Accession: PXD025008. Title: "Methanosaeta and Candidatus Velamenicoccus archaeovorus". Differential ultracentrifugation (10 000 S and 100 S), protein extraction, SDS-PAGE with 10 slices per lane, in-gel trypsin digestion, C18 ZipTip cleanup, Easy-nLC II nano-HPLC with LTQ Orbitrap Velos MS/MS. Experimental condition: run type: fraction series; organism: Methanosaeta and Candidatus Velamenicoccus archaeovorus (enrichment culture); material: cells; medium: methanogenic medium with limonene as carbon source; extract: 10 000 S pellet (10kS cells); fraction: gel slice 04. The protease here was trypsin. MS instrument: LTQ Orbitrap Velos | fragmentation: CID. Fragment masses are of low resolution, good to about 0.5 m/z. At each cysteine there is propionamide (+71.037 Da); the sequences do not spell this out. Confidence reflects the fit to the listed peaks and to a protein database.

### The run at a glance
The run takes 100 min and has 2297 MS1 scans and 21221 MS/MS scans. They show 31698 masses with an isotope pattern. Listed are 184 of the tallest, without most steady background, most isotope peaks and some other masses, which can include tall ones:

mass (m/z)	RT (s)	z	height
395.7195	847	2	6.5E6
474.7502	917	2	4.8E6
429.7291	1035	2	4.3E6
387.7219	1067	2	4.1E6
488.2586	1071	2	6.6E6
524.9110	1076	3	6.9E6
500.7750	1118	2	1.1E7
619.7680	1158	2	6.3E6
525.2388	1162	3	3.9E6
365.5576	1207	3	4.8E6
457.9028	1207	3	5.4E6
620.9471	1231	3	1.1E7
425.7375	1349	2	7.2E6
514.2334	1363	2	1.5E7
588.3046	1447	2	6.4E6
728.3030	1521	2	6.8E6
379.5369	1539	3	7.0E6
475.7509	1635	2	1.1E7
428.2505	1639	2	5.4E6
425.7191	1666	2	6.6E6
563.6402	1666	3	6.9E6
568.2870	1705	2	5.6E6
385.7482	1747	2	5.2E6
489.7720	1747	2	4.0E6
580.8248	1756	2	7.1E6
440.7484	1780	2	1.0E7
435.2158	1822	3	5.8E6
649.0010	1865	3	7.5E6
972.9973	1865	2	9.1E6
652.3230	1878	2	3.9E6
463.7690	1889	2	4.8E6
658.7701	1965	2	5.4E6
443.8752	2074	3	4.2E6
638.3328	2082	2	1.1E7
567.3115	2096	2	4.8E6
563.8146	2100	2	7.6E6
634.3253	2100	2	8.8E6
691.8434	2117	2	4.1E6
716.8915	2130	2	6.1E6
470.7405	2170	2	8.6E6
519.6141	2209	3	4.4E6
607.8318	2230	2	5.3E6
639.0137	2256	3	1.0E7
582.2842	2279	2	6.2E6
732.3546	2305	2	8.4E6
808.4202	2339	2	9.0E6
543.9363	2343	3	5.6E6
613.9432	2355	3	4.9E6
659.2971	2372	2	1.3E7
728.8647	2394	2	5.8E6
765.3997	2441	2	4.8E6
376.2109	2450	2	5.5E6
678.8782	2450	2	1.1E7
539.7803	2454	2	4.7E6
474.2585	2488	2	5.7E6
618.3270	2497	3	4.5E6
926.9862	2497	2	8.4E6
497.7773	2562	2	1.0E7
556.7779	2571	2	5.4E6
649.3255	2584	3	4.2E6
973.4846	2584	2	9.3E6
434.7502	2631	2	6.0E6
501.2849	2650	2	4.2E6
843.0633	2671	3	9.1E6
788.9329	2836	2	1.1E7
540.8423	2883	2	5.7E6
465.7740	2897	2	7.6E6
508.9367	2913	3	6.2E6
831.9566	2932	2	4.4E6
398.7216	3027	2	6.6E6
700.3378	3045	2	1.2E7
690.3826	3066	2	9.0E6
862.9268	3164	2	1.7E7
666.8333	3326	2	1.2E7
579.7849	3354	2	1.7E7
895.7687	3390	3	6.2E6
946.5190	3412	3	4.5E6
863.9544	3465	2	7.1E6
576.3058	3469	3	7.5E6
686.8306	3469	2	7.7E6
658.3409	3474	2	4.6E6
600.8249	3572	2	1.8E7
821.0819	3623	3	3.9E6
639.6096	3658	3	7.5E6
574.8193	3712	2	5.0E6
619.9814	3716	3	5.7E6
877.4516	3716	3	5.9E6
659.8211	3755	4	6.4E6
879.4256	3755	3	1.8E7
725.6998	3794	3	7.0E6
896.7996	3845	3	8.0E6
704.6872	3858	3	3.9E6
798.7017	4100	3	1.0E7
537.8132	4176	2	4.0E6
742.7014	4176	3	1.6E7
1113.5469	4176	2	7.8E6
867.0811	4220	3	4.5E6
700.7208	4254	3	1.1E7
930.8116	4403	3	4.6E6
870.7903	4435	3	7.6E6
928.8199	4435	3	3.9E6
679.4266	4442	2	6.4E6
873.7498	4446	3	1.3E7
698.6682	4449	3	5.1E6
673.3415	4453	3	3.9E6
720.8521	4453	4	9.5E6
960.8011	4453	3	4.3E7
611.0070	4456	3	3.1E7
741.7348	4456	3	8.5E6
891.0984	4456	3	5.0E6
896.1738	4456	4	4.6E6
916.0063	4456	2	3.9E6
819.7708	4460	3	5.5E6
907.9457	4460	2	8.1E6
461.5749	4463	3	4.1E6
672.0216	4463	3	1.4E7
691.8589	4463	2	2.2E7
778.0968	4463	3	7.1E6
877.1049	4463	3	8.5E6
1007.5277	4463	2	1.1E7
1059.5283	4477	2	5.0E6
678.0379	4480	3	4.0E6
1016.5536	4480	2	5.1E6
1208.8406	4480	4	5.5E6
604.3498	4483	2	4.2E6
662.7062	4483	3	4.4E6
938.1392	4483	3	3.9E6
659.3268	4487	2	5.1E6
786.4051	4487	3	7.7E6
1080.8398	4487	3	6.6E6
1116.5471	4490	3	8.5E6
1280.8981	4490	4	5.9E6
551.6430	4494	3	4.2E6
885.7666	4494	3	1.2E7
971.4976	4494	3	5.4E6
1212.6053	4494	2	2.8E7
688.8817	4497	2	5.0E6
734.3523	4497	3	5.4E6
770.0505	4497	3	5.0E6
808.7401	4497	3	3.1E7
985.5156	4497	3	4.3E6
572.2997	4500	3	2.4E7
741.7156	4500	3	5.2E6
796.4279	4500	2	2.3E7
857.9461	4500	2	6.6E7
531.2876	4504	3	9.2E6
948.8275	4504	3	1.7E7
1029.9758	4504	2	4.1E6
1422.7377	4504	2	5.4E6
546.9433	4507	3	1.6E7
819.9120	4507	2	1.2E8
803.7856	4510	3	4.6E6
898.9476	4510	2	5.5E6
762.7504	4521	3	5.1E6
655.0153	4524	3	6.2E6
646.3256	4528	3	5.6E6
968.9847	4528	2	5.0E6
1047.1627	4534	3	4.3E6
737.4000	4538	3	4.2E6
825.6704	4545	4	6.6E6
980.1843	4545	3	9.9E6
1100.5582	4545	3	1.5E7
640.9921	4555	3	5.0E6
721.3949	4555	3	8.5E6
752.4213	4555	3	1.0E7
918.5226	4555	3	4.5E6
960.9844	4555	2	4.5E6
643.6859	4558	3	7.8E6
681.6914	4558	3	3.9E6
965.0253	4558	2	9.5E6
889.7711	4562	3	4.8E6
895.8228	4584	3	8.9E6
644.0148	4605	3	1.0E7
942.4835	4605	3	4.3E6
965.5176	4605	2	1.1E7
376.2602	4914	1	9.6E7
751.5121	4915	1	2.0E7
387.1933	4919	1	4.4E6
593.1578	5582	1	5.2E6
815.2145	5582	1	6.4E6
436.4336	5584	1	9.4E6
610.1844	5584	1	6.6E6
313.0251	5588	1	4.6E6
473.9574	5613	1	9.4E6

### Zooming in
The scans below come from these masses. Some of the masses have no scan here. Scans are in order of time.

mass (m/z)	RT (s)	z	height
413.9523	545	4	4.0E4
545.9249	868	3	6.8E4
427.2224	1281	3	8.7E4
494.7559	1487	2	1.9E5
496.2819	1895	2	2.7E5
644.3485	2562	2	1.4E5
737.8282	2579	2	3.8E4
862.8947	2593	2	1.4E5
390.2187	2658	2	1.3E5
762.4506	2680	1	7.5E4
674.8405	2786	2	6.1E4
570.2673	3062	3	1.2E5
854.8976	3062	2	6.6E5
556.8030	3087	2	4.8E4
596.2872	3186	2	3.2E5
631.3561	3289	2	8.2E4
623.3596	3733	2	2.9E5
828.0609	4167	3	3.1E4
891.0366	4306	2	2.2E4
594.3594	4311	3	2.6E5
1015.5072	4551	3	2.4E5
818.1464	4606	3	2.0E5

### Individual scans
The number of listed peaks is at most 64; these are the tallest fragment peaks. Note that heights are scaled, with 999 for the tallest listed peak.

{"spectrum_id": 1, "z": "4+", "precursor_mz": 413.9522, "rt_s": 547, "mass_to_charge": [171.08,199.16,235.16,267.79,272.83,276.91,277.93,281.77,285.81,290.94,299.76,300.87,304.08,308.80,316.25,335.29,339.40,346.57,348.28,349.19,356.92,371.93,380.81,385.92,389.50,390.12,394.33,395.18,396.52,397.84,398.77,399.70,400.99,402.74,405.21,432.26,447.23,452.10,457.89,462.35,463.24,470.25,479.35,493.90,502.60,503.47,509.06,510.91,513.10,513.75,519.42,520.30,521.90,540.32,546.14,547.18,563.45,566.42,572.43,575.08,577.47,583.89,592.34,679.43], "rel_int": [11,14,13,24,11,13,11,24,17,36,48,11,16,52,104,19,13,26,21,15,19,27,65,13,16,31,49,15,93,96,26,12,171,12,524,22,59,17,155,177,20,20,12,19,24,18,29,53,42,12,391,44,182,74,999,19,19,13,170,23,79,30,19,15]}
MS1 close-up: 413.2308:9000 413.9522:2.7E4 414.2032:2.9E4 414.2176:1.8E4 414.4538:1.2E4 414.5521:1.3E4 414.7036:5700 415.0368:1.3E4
Peak identities: 432.26 y3, 316.25 y5^2, 380.81 y6^2, 462.35 y7^2, 519.42 y8^2, 583.89 y9^2, 447.23 b7^2
Suggested sequence: QKETENYEAQKER
Match confidence: confident, 99%
Not ruled out: none

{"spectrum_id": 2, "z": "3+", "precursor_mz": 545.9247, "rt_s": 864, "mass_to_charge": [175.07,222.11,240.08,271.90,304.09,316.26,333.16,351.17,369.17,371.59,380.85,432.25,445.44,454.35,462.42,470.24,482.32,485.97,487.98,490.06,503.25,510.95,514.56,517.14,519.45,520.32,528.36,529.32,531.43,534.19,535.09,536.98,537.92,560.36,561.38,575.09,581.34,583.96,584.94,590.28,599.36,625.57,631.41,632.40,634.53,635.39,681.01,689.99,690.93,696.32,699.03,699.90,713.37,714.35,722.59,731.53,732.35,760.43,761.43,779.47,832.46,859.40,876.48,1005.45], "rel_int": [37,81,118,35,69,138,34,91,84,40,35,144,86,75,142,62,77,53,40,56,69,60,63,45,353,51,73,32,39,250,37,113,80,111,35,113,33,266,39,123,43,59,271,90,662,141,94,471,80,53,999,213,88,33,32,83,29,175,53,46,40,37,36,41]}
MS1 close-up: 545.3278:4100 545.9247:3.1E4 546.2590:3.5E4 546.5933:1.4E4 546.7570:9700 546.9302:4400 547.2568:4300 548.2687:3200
Compared with scan 1, this peptide measures about 17.03 Da lighter. Shared peaks include scan 1's y3, y5^2, y6^2, y7^2, y8^2 and y9^2.
Peak identities: 175.07 y1, 432.25 y3, 560.36 y4, 631.41 y5, 316.26 y5^2, 760.43 y6, 380.85 y6^2, 462.42 y7^2, 519.45 y8^2, 583.96 y9^2, 634.53 y10^2, 699.03 y11^2, 240.08 b2, 369.17 b3, 470.24 b4, 599.36 b5, 713.37 b6, 876.48 b7, 1005.45 b8, 731.53 b12^2, 689.99 y11-H2O^2, 222.11 b2-H2O, 351.17 b3-H2O, 581.34 b5-H2O, 696.32 b6-NH3, 859.40 b7-NH3, 561.38 y4 isotope, 632.40 y5 isotope, 714.35 b6 isotope, 761.43 y6 isotope
Suggested sequence: [Gln->pyro-Glu]-QKETENYEAQKER
Match confidence: confident, 99%
Not ruled out: none

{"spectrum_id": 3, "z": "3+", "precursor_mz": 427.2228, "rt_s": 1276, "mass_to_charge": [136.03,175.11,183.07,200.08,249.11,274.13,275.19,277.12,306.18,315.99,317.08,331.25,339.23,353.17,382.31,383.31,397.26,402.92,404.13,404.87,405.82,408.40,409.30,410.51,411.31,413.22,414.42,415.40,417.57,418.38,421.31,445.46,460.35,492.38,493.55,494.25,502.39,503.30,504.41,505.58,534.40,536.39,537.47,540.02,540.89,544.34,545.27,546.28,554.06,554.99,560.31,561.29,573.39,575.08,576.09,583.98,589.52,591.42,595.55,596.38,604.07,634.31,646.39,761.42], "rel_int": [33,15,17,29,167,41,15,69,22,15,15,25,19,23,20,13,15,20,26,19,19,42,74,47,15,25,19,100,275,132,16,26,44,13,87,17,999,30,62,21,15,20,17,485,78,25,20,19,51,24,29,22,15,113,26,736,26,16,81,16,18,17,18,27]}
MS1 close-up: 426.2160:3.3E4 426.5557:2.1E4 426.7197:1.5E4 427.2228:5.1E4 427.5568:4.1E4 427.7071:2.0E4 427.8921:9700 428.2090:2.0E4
Peak identities: 331.25 y3, 460.35 y4, 761.42 y7, 445.46 y8^2, 502.39 y9^2, 583.98 y10^2, 277.12 b2, 353.17 b6^2, 493.55 y9-H2O^2, 249.11 a2, 575.08 y10-H2O^2 or y5, 136.03 Imm-Y
Suggested sequence: LYNKDADEALK
Match confidence: confident, 99%
Not ruled out: none

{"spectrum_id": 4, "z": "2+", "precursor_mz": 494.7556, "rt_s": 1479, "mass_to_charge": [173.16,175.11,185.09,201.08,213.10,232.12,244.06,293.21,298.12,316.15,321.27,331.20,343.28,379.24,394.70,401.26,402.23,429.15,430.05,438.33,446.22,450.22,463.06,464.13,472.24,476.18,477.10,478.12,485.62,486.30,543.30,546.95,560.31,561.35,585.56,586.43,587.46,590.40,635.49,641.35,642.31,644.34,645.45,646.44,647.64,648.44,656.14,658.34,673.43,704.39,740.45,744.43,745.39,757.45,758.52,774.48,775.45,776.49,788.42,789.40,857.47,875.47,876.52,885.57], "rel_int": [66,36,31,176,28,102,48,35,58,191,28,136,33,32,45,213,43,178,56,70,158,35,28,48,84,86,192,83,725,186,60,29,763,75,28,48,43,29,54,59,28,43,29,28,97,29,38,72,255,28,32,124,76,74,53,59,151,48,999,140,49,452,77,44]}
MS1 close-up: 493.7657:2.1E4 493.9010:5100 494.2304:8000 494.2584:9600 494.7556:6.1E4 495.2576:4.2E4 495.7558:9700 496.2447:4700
Peak identities: 175.11 y1, 232.12 y2, 331.20 y3, 446.22 y4, 560.31 y5, 673.43 y6, 788.42 y7, 394.70 y7^2, 875.47 y8, 201.08 b2, 316.15 b3, 658.34 b6, 757.45 b7, 857.47 y8-H2O, 298.12 b3-H2O, 641.35 b6-NH3, 173.16 a2, 401.26 a4, 485.62 parent-H2O^2, 561.35 y5 isotope, 642.31 b6-NH3 isotope, 789.40 y7 isotope, 876.52 y8 isotope
Suggested sequence: ISDINDVGR
Match confidence: confident, 99%
Not ruled out: none

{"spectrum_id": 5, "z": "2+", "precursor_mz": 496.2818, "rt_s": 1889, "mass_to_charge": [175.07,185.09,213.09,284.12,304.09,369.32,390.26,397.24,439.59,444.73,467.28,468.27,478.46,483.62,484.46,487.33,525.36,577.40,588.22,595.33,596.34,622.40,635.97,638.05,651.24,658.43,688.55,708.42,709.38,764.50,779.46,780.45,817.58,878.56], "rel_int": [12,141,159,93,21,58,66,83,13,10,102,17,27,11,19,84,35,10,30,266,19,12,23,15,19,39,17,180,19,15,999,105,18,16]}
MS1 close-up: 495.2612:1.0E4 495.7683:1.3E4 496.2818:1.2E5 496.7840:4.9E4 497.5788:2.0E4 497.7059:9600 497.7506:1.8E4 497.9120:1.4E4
Peak identities: 304.09 y2, 467.28 y3, 595.33 y4, 708.42 y5, 779.46 y6, 390.26 y6^2, 213.09 b2, 284.12 b3, 397.24 b4, 525.36 b5, 185.09 a2, 369.32 a4, 487.33 parent-H2O^2, 468.27 y3 isotope, 596.34 y4 isotope, 709.38 y5 isotope, 780.45 y6 isotope
Suggested sequence: LVAIQYER
Match confidence: confident, 99%
Not ruled out: none

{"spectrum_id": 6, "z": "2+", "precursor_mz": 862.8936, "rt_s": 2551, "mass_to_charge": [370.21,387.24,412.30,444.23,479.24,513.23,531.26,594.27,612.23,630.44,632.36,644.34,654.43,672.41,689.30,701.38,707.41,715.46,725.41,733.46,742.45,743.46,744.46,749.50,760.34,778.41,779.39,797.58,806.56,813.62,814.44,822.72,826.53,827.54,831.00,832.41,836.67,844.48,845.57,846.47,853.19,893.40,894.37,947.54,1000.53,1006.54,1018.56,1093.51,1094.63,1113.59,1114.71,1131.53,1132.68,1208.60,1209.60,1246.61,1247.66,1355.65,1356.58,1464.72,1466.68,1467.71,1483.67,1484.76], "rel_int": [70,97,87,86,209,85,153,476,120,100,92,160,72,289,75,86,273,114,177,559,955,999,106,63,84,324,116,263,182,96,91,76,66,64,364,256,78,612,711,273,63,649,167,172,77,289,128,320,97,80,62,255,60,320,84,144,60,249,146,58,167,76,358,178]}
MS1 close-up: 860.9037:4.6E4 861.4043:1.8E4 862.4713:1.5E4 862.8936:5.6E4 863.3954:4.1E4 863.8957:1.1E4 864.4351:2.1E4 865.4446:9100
Peak identities: 479.24 y4, 594.27 y5, 707.41 y6, 778.41 y7, 893.40 y8, 1006.54 y9, 1093.51 y10, 1208.60 y11, 1355.65 y12, 1483.67 y13, 742.45 y13^2, 806.56 y14^2, 370.21 b3, 632.36 b5, 832.41 b7, 947.54 b8, 1018.56 b9, 1131.53 b10, 1246.61 b11, 1464.72 b13, 689.30 y6-H2O, 1466.68 y13-NH3, 733.46 y13-H2O^2, 701.38 b6-H2O, 1000.53 b9-H2O, 1113.59 b10-H2O, 779.39 y7 isotope, 894.37 y8 isotope, 1094.63 y10 isotope, 1114.71 b10-H2O isotope, 1132.68 b10 isotope, 1209.60 y11 isotope, 1247.66 b11 isotope, 1356.58 y12 isotope, 1467.71 y13-NH3 isotope, 1484.76 y13 isotope
Suggested sequence: IQQM[Oxidation]DSIDALDSMNK
Match confidence: confident, 99%
Not ruled out: none

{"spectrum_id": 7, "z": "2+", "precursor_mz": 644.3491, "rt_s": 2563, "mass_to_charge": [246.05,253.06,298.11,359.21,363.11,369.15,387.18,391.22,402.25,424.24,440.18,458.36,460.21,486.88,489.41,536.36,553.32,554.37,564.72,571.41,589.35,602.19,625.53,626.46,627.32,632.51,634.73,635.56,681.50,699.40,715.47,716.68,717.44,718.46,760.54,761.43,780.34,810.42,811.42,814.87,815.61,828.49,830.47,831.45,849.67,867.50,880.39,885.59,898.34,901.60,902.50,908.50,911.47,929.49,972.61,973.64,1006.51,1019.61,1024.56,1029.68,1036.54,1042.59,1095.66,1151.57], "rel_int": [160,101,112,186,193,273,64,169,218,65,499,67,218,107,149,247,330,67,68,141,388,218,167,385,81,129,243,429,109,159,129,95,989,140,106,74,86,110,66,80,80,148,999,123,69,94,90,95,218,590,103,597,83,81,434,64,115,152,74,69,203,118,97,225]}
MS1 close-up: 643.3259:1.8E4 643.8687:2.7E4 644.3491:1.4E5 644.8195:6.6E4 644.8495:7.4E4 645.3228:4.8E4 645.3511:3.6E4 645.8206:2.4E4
Peak identities: 246.05 y2, 460.21 y4, 589.35 y5, 717.44 y6, 830.47 y7, 901.60 y8, 972.61 y9, 486.88 y9^2, 536.36 y10^2, 387.18 b4, 458.36 b5, 699.40 b7, 828.49 b8, 929.49 b9, 1042.59 b10, 298.11 b3-H2O, 369.15 b4-H2O, 440.18 b5-H2O, 553.32 b6-H2O, 810.42 b8-H2O, 911.47 b9-H2O, 1024.56 b10-H2O, 1095.66 b11-H2O, 359.21 y3 or a4, 635.56 parent-H2O^2, 554.37 b6-H2O isotope, 718.46 y6 isotope, 831.45 y7 isotope, 902.50 y8 isotope, 973.64 y9 isotope
Suggested sequence: ESVAALQETLAR
Match confidence: confident, 99%
Not ruled out: none

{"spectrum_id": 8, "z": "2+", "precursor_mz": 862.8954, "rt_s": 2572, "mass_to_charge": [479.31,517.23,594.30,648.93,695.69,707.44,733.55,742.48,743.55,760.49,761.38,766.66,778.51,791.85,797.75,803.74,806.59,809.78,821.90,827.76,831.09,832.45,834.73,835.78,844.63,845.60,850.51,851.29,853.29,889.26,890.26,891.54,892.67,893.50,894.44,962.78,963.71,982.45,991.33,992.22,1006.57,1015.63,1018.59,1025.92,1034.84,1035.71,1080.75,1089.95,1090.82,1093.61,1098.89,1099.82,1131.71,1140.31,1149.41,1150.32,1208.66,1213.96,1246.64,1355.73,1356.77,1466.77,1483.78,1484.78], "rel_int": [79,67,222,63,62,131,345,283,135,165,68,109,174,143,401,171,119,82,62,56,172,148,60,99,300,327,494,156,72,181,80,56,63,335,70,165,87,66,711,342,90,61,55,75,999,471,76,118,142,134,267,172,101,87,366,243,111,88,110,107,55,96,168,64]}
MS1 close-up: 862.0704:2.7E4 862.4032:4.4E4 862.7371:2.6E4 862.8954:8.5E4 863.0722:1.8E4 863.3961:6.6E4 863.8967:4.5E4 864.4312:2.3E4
The same precursor as scan 6 and at about the same time. Shared peaks include scan 6's y8, y9, y10, y11, y12, y13, y13^2 and y14^2.
Peak identities: 479.31 y4, 594.30 y5, 707.44 y6, 778.51 y7, 893.50 y8, 1006.57 y9, 1093.61 y10, 1208.66 y11, 1355.73 y12, 1483.78 y13, 742.48 y13^2, 806.59 y14^2, 517.23 b4, 832.45 b7, 1018.59 b9, 1131.71 b10, 1246.64 b11, 760.49 y7-H2O, 1466.77 y13-NH3, 733.55 y13-H2O^2, 894.44 y8 isotope, 1356.77 y12 isotope, 1484.78 y13 isotope
Suggested sequence: IQQM[Oxidation]DSIDALDSMNK
Match confidence: confident, 99%
Not ruled out: none

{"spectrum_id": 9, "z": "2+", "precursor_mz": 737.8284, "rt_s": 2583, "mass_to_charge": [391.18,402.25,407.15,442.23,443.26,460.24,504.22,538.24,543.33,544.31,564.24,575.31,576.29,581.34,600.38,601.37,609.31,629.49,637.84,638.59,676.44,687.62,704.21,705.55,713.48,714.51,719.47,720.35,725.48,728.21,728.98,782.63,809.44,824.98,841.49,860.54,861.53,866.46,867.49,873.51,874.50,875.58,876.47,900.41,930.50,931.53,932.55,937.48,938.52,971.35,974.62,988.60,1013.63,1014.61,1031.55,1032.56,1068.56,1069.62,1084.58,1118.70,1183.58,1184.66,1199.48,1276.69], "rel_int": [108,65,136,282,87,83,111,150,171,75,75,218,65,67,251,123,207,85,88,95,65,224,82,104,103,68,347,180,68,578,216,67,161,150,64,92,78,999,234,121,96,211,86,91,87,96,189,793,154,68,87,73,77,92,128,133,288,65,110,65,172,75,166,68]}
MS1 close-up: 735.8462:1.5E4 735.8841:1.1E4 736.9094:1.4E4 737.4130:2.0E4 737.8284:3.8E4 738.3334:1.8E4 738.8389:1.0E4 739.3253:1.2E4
Peak identities: 391.18 y3, 504.22 y4, 575.31 y5, 809.44 y7, 866.46 y8, 937.48 y9, 1068.56 y10, 1183.58 y11, 407.15 b4, 538.24 b5, 609.31 b6, 900.41 b9, 971.35 b10, 1084.58 b11, 1199.48 b12, 581.34 a6, 576.29 y5 isotope, 867.49 y8 isotope, 938.52 y9 isotope, 1069.62 y10 isotope, 1184.66 y11 isotope
Suggested sequence: YGADMAGAYALDEK
Match confidence: confident, 99%
Not ruled out: none

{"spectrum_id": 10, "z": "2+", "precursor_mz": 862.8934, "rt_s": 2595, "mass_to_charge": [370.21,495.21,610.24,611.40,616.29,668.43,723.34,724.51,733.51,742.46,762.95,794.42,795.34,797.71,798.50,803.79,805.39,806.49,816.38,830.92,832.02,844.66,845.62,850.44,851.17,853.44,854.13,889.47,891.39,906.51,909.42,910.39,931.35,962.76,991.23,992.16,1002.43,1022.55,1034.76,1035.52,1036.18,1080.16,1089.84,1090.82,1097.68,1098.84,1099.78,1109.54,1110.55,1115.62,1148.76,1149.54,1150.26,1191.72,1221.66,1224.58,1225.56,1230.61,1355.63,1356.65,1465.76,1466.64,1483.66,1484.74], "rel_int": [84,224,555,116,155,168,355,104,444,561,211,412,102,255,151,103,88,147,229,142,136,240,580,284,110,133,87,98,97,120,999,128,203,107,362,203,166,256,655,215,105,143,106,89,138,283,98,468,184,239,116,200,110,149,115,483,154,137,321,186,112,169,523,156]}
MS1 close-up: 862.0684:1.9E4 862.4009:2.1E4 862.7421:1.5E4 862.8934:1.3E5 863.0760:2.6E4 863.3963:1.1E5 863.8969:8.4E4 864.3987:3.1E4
The same precursor as scan 6. A modification may sit on another residue here, which would move the fragments between the two sites. Recurring here: scan 6's b3, y12, y13, y13^2 and y14^2.
Peak identities: 495.21 y4, 610.24 y5, 723.34 y6, 794.42 y7, 909.42 y8, 1022.55 y9, 1109.54 y10, 1224.58 y11, 1355.63 y12, 1483.66 y13, 742.46 y13^2, 806.49 y14^2, 370.21 b3, 616.29 b5, 816.38 b7, 931.35 b8, 1002.43 b9, 1115.62 b10, 1230.61 b11, 891.39 y8-H2O, 1466.64 y13-NH3, 733.51 y13-H2O^2, 854.13 parent-H2O^2, 611.40 y5 isotope, 724.51 y6 isotope, 795.34 y7 isotope, 910.39 y8 isotope, 1110.55 y10 isotope, 1225.56 y11 isotope, 1356.65 y12 isotope, 1484.74 y13 isotope
Suggested sequence: IQQMDSIDALDSM[Oxidation]NK
Match confidence: confident, 99%
Not ruled out: none

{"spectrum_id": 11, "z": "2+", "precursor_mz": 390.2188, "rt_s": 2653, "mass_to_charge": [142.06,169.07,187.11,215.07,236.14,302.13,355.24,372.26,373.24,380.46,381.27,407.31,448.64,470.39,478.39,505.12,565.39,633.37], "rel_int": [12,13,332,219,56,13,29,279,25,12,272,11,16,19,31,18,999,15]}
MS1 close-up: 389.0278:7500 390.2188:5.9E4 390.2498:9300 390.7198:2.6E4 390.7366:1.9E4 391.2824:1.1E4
Peak identities: 407.31 y3, 478.39 y4, 565.39 y5, 215.07 b2, 302.13 b3, 373.24 b4, 633.37 b6, 355.24 b4-H2O, 187.11 a2, 381.27 parent-H2O^2
Suggested sequence: DVSAFLK
Match confidence: confident, 98%
Not ruled out: none

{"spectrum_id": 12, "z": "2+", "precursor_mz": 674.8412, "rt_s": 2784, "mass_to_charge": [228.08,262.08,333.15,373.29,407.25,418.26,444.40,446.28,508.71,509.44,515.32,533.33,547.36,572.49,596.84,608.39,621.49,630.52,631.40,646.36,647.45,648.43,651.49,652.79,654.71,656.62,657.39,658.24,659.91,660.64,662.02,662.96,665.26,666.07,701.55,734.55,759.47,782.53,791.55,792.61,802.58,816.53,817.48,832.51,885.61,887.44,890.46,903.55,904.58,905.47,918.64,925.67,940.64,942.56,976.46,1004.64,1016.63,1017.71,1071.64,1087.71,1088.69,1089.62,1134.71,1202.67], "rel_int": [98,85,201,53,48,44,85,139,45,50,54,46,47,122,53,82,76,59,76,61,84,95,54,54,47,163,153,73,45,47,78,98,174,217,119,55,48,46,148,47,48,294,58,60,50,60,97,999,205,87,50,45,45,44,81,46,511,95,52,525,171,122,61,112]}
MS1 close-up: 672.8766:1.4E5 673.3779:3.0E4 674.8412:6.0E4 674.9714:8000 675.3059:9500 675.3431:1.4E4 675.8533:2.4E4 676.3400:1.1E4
Peak identities: 373.29 y3, 444.40 y4, 572.49 y6, 701.55 y7, 816.53 y8, 903.55 y9, 1016.63 y10, 1087.71 y11, 262.08 b2, 333.15 b3, 446.28 b4, 533.33 b5, 648.43 b6, 905.47 b9, 976.46 b10, 1202.67 b12, 885.61 y9-H2O, 515.32 b5-H2O, 759.47 b7-H2O, 887.44 b9-H2O, 1071.64 b11-H2O, 418.26 a4, 666.07 parent-H2O^2, 817.48 y8 isotope, 904.58 y9 isotope, 1017.71 y10 isotope, 1088.69 y11 isotope
Suggested sequence: SCALSDEGAALLK
Match confidence: confident, 99%
Not ruled out: none

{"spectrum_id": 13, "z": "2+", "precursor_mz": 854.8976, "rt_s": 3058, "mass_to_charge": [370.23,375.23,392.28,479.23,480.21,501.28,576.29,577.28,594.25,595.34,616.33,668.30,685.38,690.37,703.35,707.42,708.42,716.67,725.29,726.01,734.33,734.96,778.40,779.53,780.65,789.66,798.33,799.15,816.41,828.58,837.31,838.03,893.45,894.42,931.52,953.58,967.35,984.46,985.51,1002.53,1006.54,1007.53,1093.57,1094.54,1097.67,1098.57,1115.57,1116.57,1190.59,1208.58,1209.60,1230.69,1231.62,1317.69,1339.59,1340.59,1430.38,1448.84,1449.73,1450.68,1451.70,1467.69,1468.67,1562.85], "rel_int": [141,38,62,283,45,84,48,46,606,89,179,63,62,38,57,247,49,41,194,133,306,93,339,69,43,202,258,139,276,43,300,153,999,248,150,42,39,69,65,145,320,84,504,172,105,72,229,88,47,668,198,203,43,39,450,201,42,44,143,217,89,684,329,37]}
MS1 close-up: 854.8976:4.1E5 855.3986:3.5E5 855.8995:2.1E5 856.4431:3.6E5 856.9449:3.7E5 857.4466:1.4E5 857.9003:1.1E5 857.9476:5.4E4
Compared with scan 10, the neutral mass is about 15.99 Da lighter. Shared peaks include scan 10's b3, b5, b7, b8, b9, b10 and b11. Shifted by that mass: that scan's y4 to 479.23, y5 to 594.25, y6 to 707.42, y7 to 778.40, y8 to 893.45.
Peak identities: 392.28 y3, 479.23 y4, 594.25 y5, 707.42 y6, 778.40 y7, 893.45 y8, 1006.54 y9, 1093.57 y10, 1208.58 y11, 1339.59 y12, 1467.69 y13, 734.33 y13^2, 370.23 b3, 501.28 b4, 616.33 b5, 703.35 b6, 816.41 b7, 931.52 b8, 1002.53 b9, 1115.57 b10, 1230.69 b11, 1317.69 b12, 1448.84 b13, 1562.85 b14, 375.23 y3-NH3, 576.29 y5-H2O, 690.37 y6-NH3, 1190.59 y11-H2O, 1449.73 y13-H2O, 1450.68 y13-NH3, 685.38 b6-H2O, 984.46 b9-H2O, 798.33 b7-H2O or y14^2, 480.21 y4 isotope, 595.34 y5 isotope, 708.42 y6 isotope, 779.53 y7 isotope, 894.42 y8 isotope, 1007.53 y9 isotope, 1094.54 y10 isotope, 1116.57 b10 isotope, 1209.60 y11 isotope, 1231.62 b11 isotope, 1340.59 y12 isotope, 1451.70 y13-NH3 isotope, 1468.67 y13 isotope
Suggested sequence: IQQMDSIDALDSMNK
Match confidence: confident, 99%
Not ruled out: none

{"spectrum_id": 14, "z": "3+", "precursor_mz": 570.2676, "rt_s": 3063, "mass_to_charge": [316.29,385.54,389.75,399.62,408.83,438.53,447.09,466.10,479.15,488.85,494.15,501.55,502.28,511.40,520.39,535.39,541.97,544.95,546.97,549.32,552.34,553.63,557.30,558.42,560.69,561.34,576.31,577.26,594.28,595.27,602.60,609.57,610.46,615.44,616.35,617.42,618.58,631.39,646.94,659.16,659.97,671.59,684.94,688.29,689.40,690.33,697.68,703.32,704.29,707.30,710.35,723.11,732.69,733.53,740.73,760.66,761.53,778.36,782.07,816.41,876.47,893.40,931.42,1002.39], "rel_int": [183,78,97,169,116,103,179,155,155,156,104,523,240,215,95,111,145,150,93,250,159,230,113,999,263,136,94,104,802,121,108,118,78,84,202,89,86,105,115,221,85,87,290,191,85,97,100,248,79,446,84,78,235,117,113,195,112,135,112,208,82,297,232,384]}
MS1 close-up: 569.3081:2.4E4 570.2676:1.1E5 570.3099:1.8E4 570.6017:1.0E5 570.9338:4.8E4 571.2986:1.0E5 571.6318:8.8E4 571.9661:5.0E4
Same neutral mass as scan 13, in a different charge state and at about the same time. Recurring here: scan 13's b7, b8, b9, y4, y5, y6, y7 and y8.
Peak identities: 479.15 y4, 594.28 y5, 707.30 y6, 778.36 y7, 389.75 y7^2, 893.40 y8, 703.32 b6, 816.41 b7, 408.83 b7^2, 931.42 b8, 1002.39 b9, 501.55 b9^2, 558.42 b10^2, 782.07 b14^2, 577.26 y5-NH3, 690.33 y6-NH3, 595.27 y5 isotope, 704.29 b6 isotope
Suggested sequence: IQQMDSIDALDSMNK
Match confidence: confident, 99%
Not ruled out: none

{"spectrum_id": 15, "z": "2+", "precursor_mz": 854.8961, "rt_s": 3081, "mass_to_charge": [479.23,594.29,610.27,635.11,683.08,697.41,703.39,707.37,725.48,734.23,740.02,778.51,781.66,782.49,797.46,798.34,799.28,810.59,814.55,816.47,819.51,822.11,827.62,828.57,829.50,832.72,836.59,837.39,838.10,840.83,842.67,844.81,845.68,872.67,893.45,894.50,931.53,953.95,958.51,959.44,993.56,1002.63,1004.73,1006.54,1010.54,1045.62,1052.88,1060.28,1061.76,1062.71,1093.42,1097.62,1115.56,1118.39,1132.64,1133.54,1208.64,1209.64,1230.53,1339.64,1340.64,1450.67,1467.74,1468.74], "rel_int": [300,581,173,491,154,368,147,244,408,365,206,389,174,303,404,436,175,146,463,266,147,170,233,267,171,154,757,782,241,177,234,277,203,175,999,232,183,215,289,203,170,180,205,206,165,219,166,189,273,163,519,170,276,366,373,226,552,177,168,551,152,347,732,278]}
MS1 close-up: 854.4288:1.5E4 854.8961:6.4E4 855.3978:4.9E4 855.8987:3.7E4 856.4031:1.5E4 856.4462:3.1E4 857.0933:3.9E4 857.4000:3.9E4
The same precursor as scan 13 and at about the same time. Recurring here: that scan's y7, y8, y9, y10, y11, y12, y13 and y13^2.
Peak identities: 479.23 y4, 594.29 y5, 707.37 y6, 778.51 y7, 893.45 y8, 1006.54 y9, 1093.42 y10, 1208.64 y11, 1339.64 y12, 1467.74 y13, 734.23 y13^2, 703.39 b6, 816.47 b7, 931.53 b8, 1002.63 b9, 1115.56 b10, 1230.53 b11, 1097.62 b10-H2O, 798.34 y14^2 or b7-H2O, 894.50 y8 isotope, 1209.64 y11 isotope, 1340.64 y12 isotope, 1468.74 y13 isotope
Suggested sequence: IQQMDSIDALDSMNK
Match confidence: confident, 99%
Not ruled out: none

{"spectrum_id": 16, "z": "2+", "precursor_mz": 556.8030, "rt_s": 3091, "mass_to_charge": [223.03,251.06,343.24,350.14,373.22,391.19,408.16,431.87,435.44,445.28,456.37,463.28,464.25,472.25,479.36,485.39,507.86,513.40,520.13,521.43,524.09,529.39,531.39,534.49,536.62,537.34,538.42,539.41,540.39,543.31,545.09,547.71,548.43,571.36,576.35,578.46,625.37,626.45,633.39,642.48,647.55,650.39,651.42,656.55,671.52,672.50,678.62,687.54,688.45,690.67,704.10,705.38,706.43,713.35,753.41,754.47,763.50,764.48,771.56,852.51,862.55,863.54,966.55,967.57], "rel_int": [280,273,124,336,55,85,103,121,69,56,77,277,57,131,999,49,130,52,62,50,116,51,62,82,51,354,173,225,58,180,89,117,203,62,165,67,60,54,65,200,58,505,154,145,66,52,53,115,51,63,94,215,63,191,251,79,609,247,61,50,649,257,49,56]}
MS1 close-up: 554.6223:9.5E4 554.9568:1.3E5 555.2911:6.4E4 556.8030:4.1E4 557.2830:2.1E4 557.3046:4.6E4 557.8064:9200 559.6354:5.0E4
Peak identities: 408.16 y3, 537.34 y4, 650.39 y5, 763.50 y6, 862.55 y7, 431.87 y7^2, 513.40 y8^2, 251.06 b2, 350.14 b3, 463.28 b4, 576.35 b5, 705.38 b6, 852.51 b7, 966.55 b8, 391.19 y3-NH3, 633.39 y5-NH3, 445.28 b4-H2O, 223.03 a2, 547.71 parent-H2O^2, 464.25 b4 isotope, 651.42 y5 isotope, 706.43 b6 isotope, 764.48 y6 isotope, 863.54 y7 isotope
Suggested sequence: SYVILEFNK
Match confidence: confident, 99%
Not ruled out: none

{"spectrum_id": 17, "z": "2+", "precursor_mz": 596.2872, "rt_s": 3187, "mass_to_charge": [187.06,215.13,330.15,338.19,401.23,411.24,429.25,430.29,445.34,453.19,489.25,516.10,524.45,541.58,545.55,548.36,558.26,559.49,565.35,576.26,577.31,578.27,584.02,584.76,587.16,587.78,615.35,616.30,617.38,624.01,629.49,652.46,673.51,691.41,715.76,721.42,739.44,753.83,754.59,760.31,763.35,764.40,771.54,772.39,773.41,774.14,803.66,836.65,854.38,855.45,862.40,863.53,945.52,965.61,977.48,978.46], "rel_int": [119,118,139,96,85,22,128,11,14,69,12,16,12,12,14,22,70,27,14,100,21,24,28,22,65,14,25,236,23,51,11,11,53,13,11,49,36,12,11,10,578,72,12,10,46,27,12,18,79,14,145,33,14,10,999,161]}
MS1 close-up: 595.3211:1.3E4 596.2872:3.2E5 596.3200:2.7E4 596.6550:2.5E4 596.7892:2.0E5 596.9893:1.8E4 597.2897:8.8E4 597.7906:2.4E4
Peak identities: 338.19 y2, 453.19 y3, 616.30 y4, 763.35 y5, 862.40 y6, 977.48 y7, 215.13 b2, 330.15 b3, 429.25 b4, 576.26 b5, 739.44 b6, 854.38 b7, 411.24 b4-H2O, 558.26 b5-H2O, 721.42 b6-H2O, 187.06 a2, 401.23 a4, 548.36 a5, 430.29 b4 isotope, 577.31 b5 isotope, 617.38 y4 isotope, 764.40 y5 isotope, 855.45 b7 isotope, 863.53 y6 isotope, 978.46 y7 isotope
Suggested sequence: TIDVFYDYR
Match confidence: confident, 99%
Not ruled out: none

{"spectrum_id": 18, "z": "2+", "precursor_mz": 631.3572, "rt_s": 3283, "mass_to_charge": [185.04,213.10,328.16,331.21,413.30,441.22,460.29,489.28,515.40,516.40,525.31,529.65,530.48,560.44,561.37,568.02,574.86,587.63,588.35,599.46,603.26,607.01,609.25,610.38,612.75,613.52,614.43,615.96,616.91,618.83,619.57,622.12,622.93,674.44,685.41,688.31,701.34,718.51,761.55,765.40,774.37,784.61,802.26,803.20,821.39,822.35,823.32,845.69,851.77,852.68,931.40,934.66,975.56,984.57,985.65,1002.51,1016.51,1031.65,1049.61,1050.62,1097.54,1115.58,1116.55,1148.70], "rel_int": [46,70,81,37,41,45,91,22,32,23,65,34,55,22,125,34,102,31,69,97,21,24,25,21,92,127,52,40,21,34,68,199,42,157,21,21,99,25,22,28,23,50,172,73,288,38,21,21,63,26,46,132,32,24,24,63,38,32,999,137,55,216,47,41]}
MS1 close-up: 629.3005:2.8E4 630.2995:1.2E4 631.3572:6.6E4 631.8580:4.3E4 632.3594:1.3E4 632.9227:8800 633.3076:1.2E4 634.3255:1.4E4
Peak identities: 331.21 y3, 460.29 y4, 561.37 y5, 674.44 y6, 821.39 y7, 934.66 y8, 1049.61 y9, 525.31 y9^2, 1148.70 y10, 574.86 y10^2, 213.10 b2, 328.16 b3, 441.22 b4, 588.35 b5, 701.34 b6, 931.40 b8, 1002.51 b9, 1115.58 b10, 984.57 b9-H2O, 1097.54 b10-H2O, 413.30 a4, 622.12 parent-H2O^2, 822.35 y7 isotope, 1050.62 y9 isotope, 1116.55 b10 isotope
Suggested sequence: IVDLM[Oxidation]LTEALK
Match confidence: confident, 99%
Not ruled out: none

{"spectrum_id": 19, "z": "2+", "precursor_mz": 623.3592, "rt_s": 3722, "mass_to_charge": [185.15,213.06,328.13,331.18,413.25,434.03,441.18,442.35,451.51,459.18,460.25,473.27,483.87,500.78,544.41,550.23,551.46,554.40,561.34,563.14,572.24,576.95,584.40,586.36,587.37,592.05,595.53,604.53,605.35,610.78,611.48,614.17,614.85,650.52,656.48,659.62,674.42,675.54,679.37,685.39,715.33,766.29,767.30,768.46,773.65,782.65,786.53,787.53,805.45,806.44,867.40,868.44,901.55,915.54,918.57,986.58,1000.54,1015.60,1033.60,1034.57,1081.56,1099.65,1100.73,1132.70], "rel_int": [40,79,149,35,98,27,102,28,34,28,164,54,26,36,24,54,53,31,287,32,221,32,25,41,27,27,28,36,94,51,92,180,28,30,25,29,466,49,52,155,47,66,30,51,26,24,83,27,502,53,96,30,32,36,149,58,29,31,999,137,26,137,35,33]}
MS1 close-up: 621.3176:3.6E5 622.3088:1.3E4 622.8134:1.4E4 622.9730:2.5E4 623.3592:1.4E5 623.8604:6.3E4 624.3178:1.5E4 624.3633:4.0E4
Against scan 18, this peptide measures about 16.00 Da lighter. The peaks in common include that scan's b3, b4, y3, y4, y5 and y6. Shifted by that mass: that scan's b5 to 572.24, b6 to 685.39, b8 to 915.54, b9 to 986.58, b10 to 1099.65.
Peak identities: 331.18 y3, 460.25 y4, 561.34 y5, 674.42 y6, 805.45 y7, 918.57 y8, 1033.60 y9, 1132.70 y10, 328.13 b3, 441.18 b4, 572.24 b5, 685.39 b6, 786.53 b7, 915.54 b8, 986.58 b9, 1099.65 b10, 656.48 y6-H2O, 901.55 y8-NH3, 1015.60 y9-H2O, 554.40 b5-H2O, 768.46 b7-H2O, 1081.56 b10-H2O, 185.15 a2, 413.25 a4, 614.17 parent-H2O^2, 675.54 y6 isotope, 806.44 y7 isotope, 1034.57 y9 isotope, 1100.73 b10 isotope
Suggested sequence: IVDLMLTEALK
Match confidence: confident, 99%
Not ruled out: none

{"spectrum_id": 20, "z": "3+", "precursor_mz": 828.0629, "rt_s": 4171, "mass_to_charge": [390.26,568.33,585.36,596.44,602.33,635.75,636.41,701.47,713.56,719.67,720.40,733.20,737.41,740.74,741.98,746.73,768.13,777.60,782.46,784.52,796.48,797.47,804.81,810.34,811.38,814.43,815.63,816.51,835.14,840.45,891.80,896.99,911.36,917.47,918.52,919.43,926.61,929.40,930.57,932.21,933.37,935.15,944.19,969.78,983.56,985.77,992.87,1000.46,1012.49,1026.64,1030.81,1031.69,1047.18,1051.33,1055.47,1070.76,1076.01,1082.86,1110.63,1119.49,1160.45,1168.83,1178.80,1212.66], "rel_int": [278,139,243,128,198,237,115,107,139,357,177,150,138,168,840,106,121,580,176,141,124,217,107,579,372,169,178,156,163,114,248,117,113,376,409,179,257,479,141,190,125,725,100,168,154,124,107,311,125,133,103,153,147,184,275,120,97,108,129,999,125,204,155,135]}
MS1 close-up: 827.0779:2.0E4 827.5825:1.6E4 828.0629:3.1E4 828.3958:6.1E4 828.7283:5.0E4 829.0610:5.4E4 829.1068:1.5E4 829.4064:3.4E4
Peak identities: 782.46 y7, 635.75 y11^2, 741.98 y13^2, 835.14 y15^2, 935.15 y17^2, 701.47 b6, 814.43 b7, 1000.46 b9, 1212.66 b11, 719.67 b13^2, 1119.49 b20^2, 1168.83 b21^2, 796.48 b7-H2O, 777.60 y14^2 or b14^2, 911.36 b8-H2O or y8-H2O, 929.40 y8 or b8
Suggested sequence: WLNTVSLDAPDPEDFTNGTYVK
Match confidence: fairly confident, 90%
Not ruled out: none

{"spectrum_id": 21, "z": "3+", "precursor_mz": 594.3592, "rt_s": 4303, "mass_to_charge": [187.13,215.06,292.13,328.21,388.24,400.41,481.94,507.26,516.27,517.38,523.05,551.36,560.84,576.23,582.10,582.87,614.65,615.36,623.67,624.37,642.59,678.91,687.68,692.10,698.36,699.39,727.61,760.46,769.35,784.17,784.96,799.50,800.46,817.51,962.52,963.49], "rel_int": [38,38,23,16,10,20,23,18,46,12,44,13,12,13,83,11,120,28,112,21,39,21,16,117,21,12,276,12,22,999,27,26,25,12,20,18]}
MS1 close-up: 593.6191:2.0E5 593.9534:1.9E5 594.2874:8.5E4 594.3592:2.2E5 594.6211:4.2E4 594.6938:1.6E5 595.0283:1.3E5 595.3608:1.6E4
Peak identities: 642.59 y12^2, 692.10 y13^2, 727.61 y14^2, 784.17 y15^2, 523.05 y15^3, 215.06 b2, 962.52 b10-H2O, 481.94 b10-H2O^2, 187.13 a2
Suggested sequence: TLLAVNLAIALAQEGKR
Match confidence: fairly confident, 90%
Not ruled out: none

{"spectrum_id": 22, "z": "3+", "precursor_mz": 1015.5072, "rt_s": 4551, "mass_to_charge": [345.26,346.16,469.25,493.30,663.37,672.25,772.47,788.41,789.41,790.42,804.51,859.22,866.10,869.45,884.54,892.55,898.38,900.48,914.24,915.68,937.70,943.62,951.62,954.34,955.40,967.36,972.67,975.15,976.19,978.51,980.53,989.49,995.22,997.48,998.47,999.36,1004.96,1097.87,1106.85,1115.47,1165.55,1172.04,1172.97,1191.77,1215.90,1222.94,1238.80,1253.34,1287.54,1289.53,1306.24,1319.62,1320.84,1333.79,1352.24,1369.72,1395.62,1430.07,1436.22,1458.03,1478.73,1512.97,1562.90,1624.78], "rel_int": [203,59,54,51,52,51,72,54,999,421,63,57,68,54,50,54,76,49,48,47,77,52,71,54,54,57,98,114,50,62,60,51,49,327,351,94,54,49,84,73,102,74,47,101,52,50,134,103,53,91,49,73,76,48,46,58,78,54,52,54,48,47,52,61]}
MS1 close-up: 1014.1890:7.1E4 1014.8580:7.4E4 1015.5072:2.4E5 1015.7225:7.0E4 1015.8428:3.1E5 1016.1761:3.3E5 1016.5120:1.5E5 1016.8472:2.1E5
Peak identities: no ion series assigned
Suggested sequence: no peptide assigned

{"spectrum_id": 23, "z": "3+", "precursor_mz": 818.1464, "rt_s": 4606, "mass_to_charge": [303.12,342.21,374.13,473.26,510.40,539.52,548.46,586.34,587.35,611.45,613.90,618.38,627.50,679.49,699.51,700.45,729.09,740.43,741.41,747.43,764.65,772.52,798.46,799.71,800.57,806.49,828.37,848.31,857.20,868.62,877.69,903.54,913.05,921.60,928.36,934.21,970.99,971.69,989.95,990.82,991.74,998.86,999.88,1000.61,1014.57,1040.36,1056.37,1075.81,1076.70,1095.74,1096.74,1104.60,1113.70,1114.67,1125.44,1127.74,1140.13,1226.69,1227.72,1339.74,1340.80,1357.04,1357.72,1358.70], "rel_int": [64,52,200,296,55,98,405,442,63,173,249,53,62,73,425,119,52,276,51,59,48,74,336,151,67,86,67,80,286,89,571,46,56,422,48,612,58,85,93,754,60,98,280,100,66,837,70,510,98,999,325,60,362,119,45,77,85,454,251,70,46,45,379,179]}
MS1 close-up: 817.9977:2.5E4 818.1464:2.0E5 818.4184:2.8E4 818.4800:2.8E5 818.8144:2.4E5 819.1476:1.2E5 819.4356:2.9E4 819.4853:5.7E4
Peak identities: 303.12 y2, 374.13 y3, 473.26 y4, 586.34 y5, 699.51 y6, 798.46 y7, 1095.74 y10, 548.46 y10^2, 857.20 y15^2, 921.60 y16^2, 970.99 y17^2, 999.88 y18^2, 1056.37 y19^2, 342.21 b3, 611.45 b6, 740.43 b7, 1000.61 b9, 1357.72 b12, 679.49 b12^2, 877.69 b16^2, 934.21 b17^2, 990.82 b18^2, 1040.36 b19^2, 1075.81 b20^2, 1140.13 b21^2, 1104.60 y20-H2O^2, 868.62 b16-H2O^2, 613.90 y11^2 or b11^2, 1113.70 y20^2 or b10, 1226.69 y11 or b11, 587.35 y5 isotope, 700.45 y6 isotope, 741.41 b7 isotope, 1096.74 y10 isotope, 1358.70 b12 isotope
Suggested sequence: LIDIGVEPYLLMPSLVLIVAQR
Match confidence: confident, 99%
Not ruled out: none

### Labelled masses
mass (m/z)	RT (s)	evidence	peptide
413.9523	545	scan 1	QKETENYEAQKER
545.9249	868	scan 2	[Gln->pyro-Glu]-QKETENYEAQKER
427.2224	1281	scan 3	LYNKDADEALK
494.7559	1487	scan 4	ISDINDVGR
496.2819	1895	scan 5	LVAIQYER
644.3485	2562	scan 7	ESVAALQETLAR
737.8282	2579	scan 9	YGADMAGAYALDEK
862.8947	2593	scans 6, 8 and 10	IQQM[Oxidation]DSIDALDSMNK
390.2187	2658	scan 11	DVSAFLK
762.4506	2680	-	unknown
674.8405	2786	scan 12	SCALSDEGAALLK
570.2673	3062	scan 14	IQQMDSIDALDSMNK
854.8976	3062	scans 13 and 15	IQQMDSIDALDSMNK
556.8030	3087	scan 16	SYVILEFNK
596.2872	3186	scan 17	TIDVFYDYR
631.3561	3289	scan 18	IVDLM[Oxidation]LTEALK
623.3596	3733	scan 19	IVDLMLTEALK
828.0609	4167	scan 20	WLNTVSLDAPDPEDFTNGTYVK
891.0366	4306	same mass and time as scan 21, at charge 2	TLLAVNLAIALAQEGKR
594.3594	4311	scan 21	TLLAVNLAIALAQEGKR
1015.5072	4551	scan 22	unknown
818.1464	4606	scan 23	LIDIGVEPYLLMPSLVLIVAQR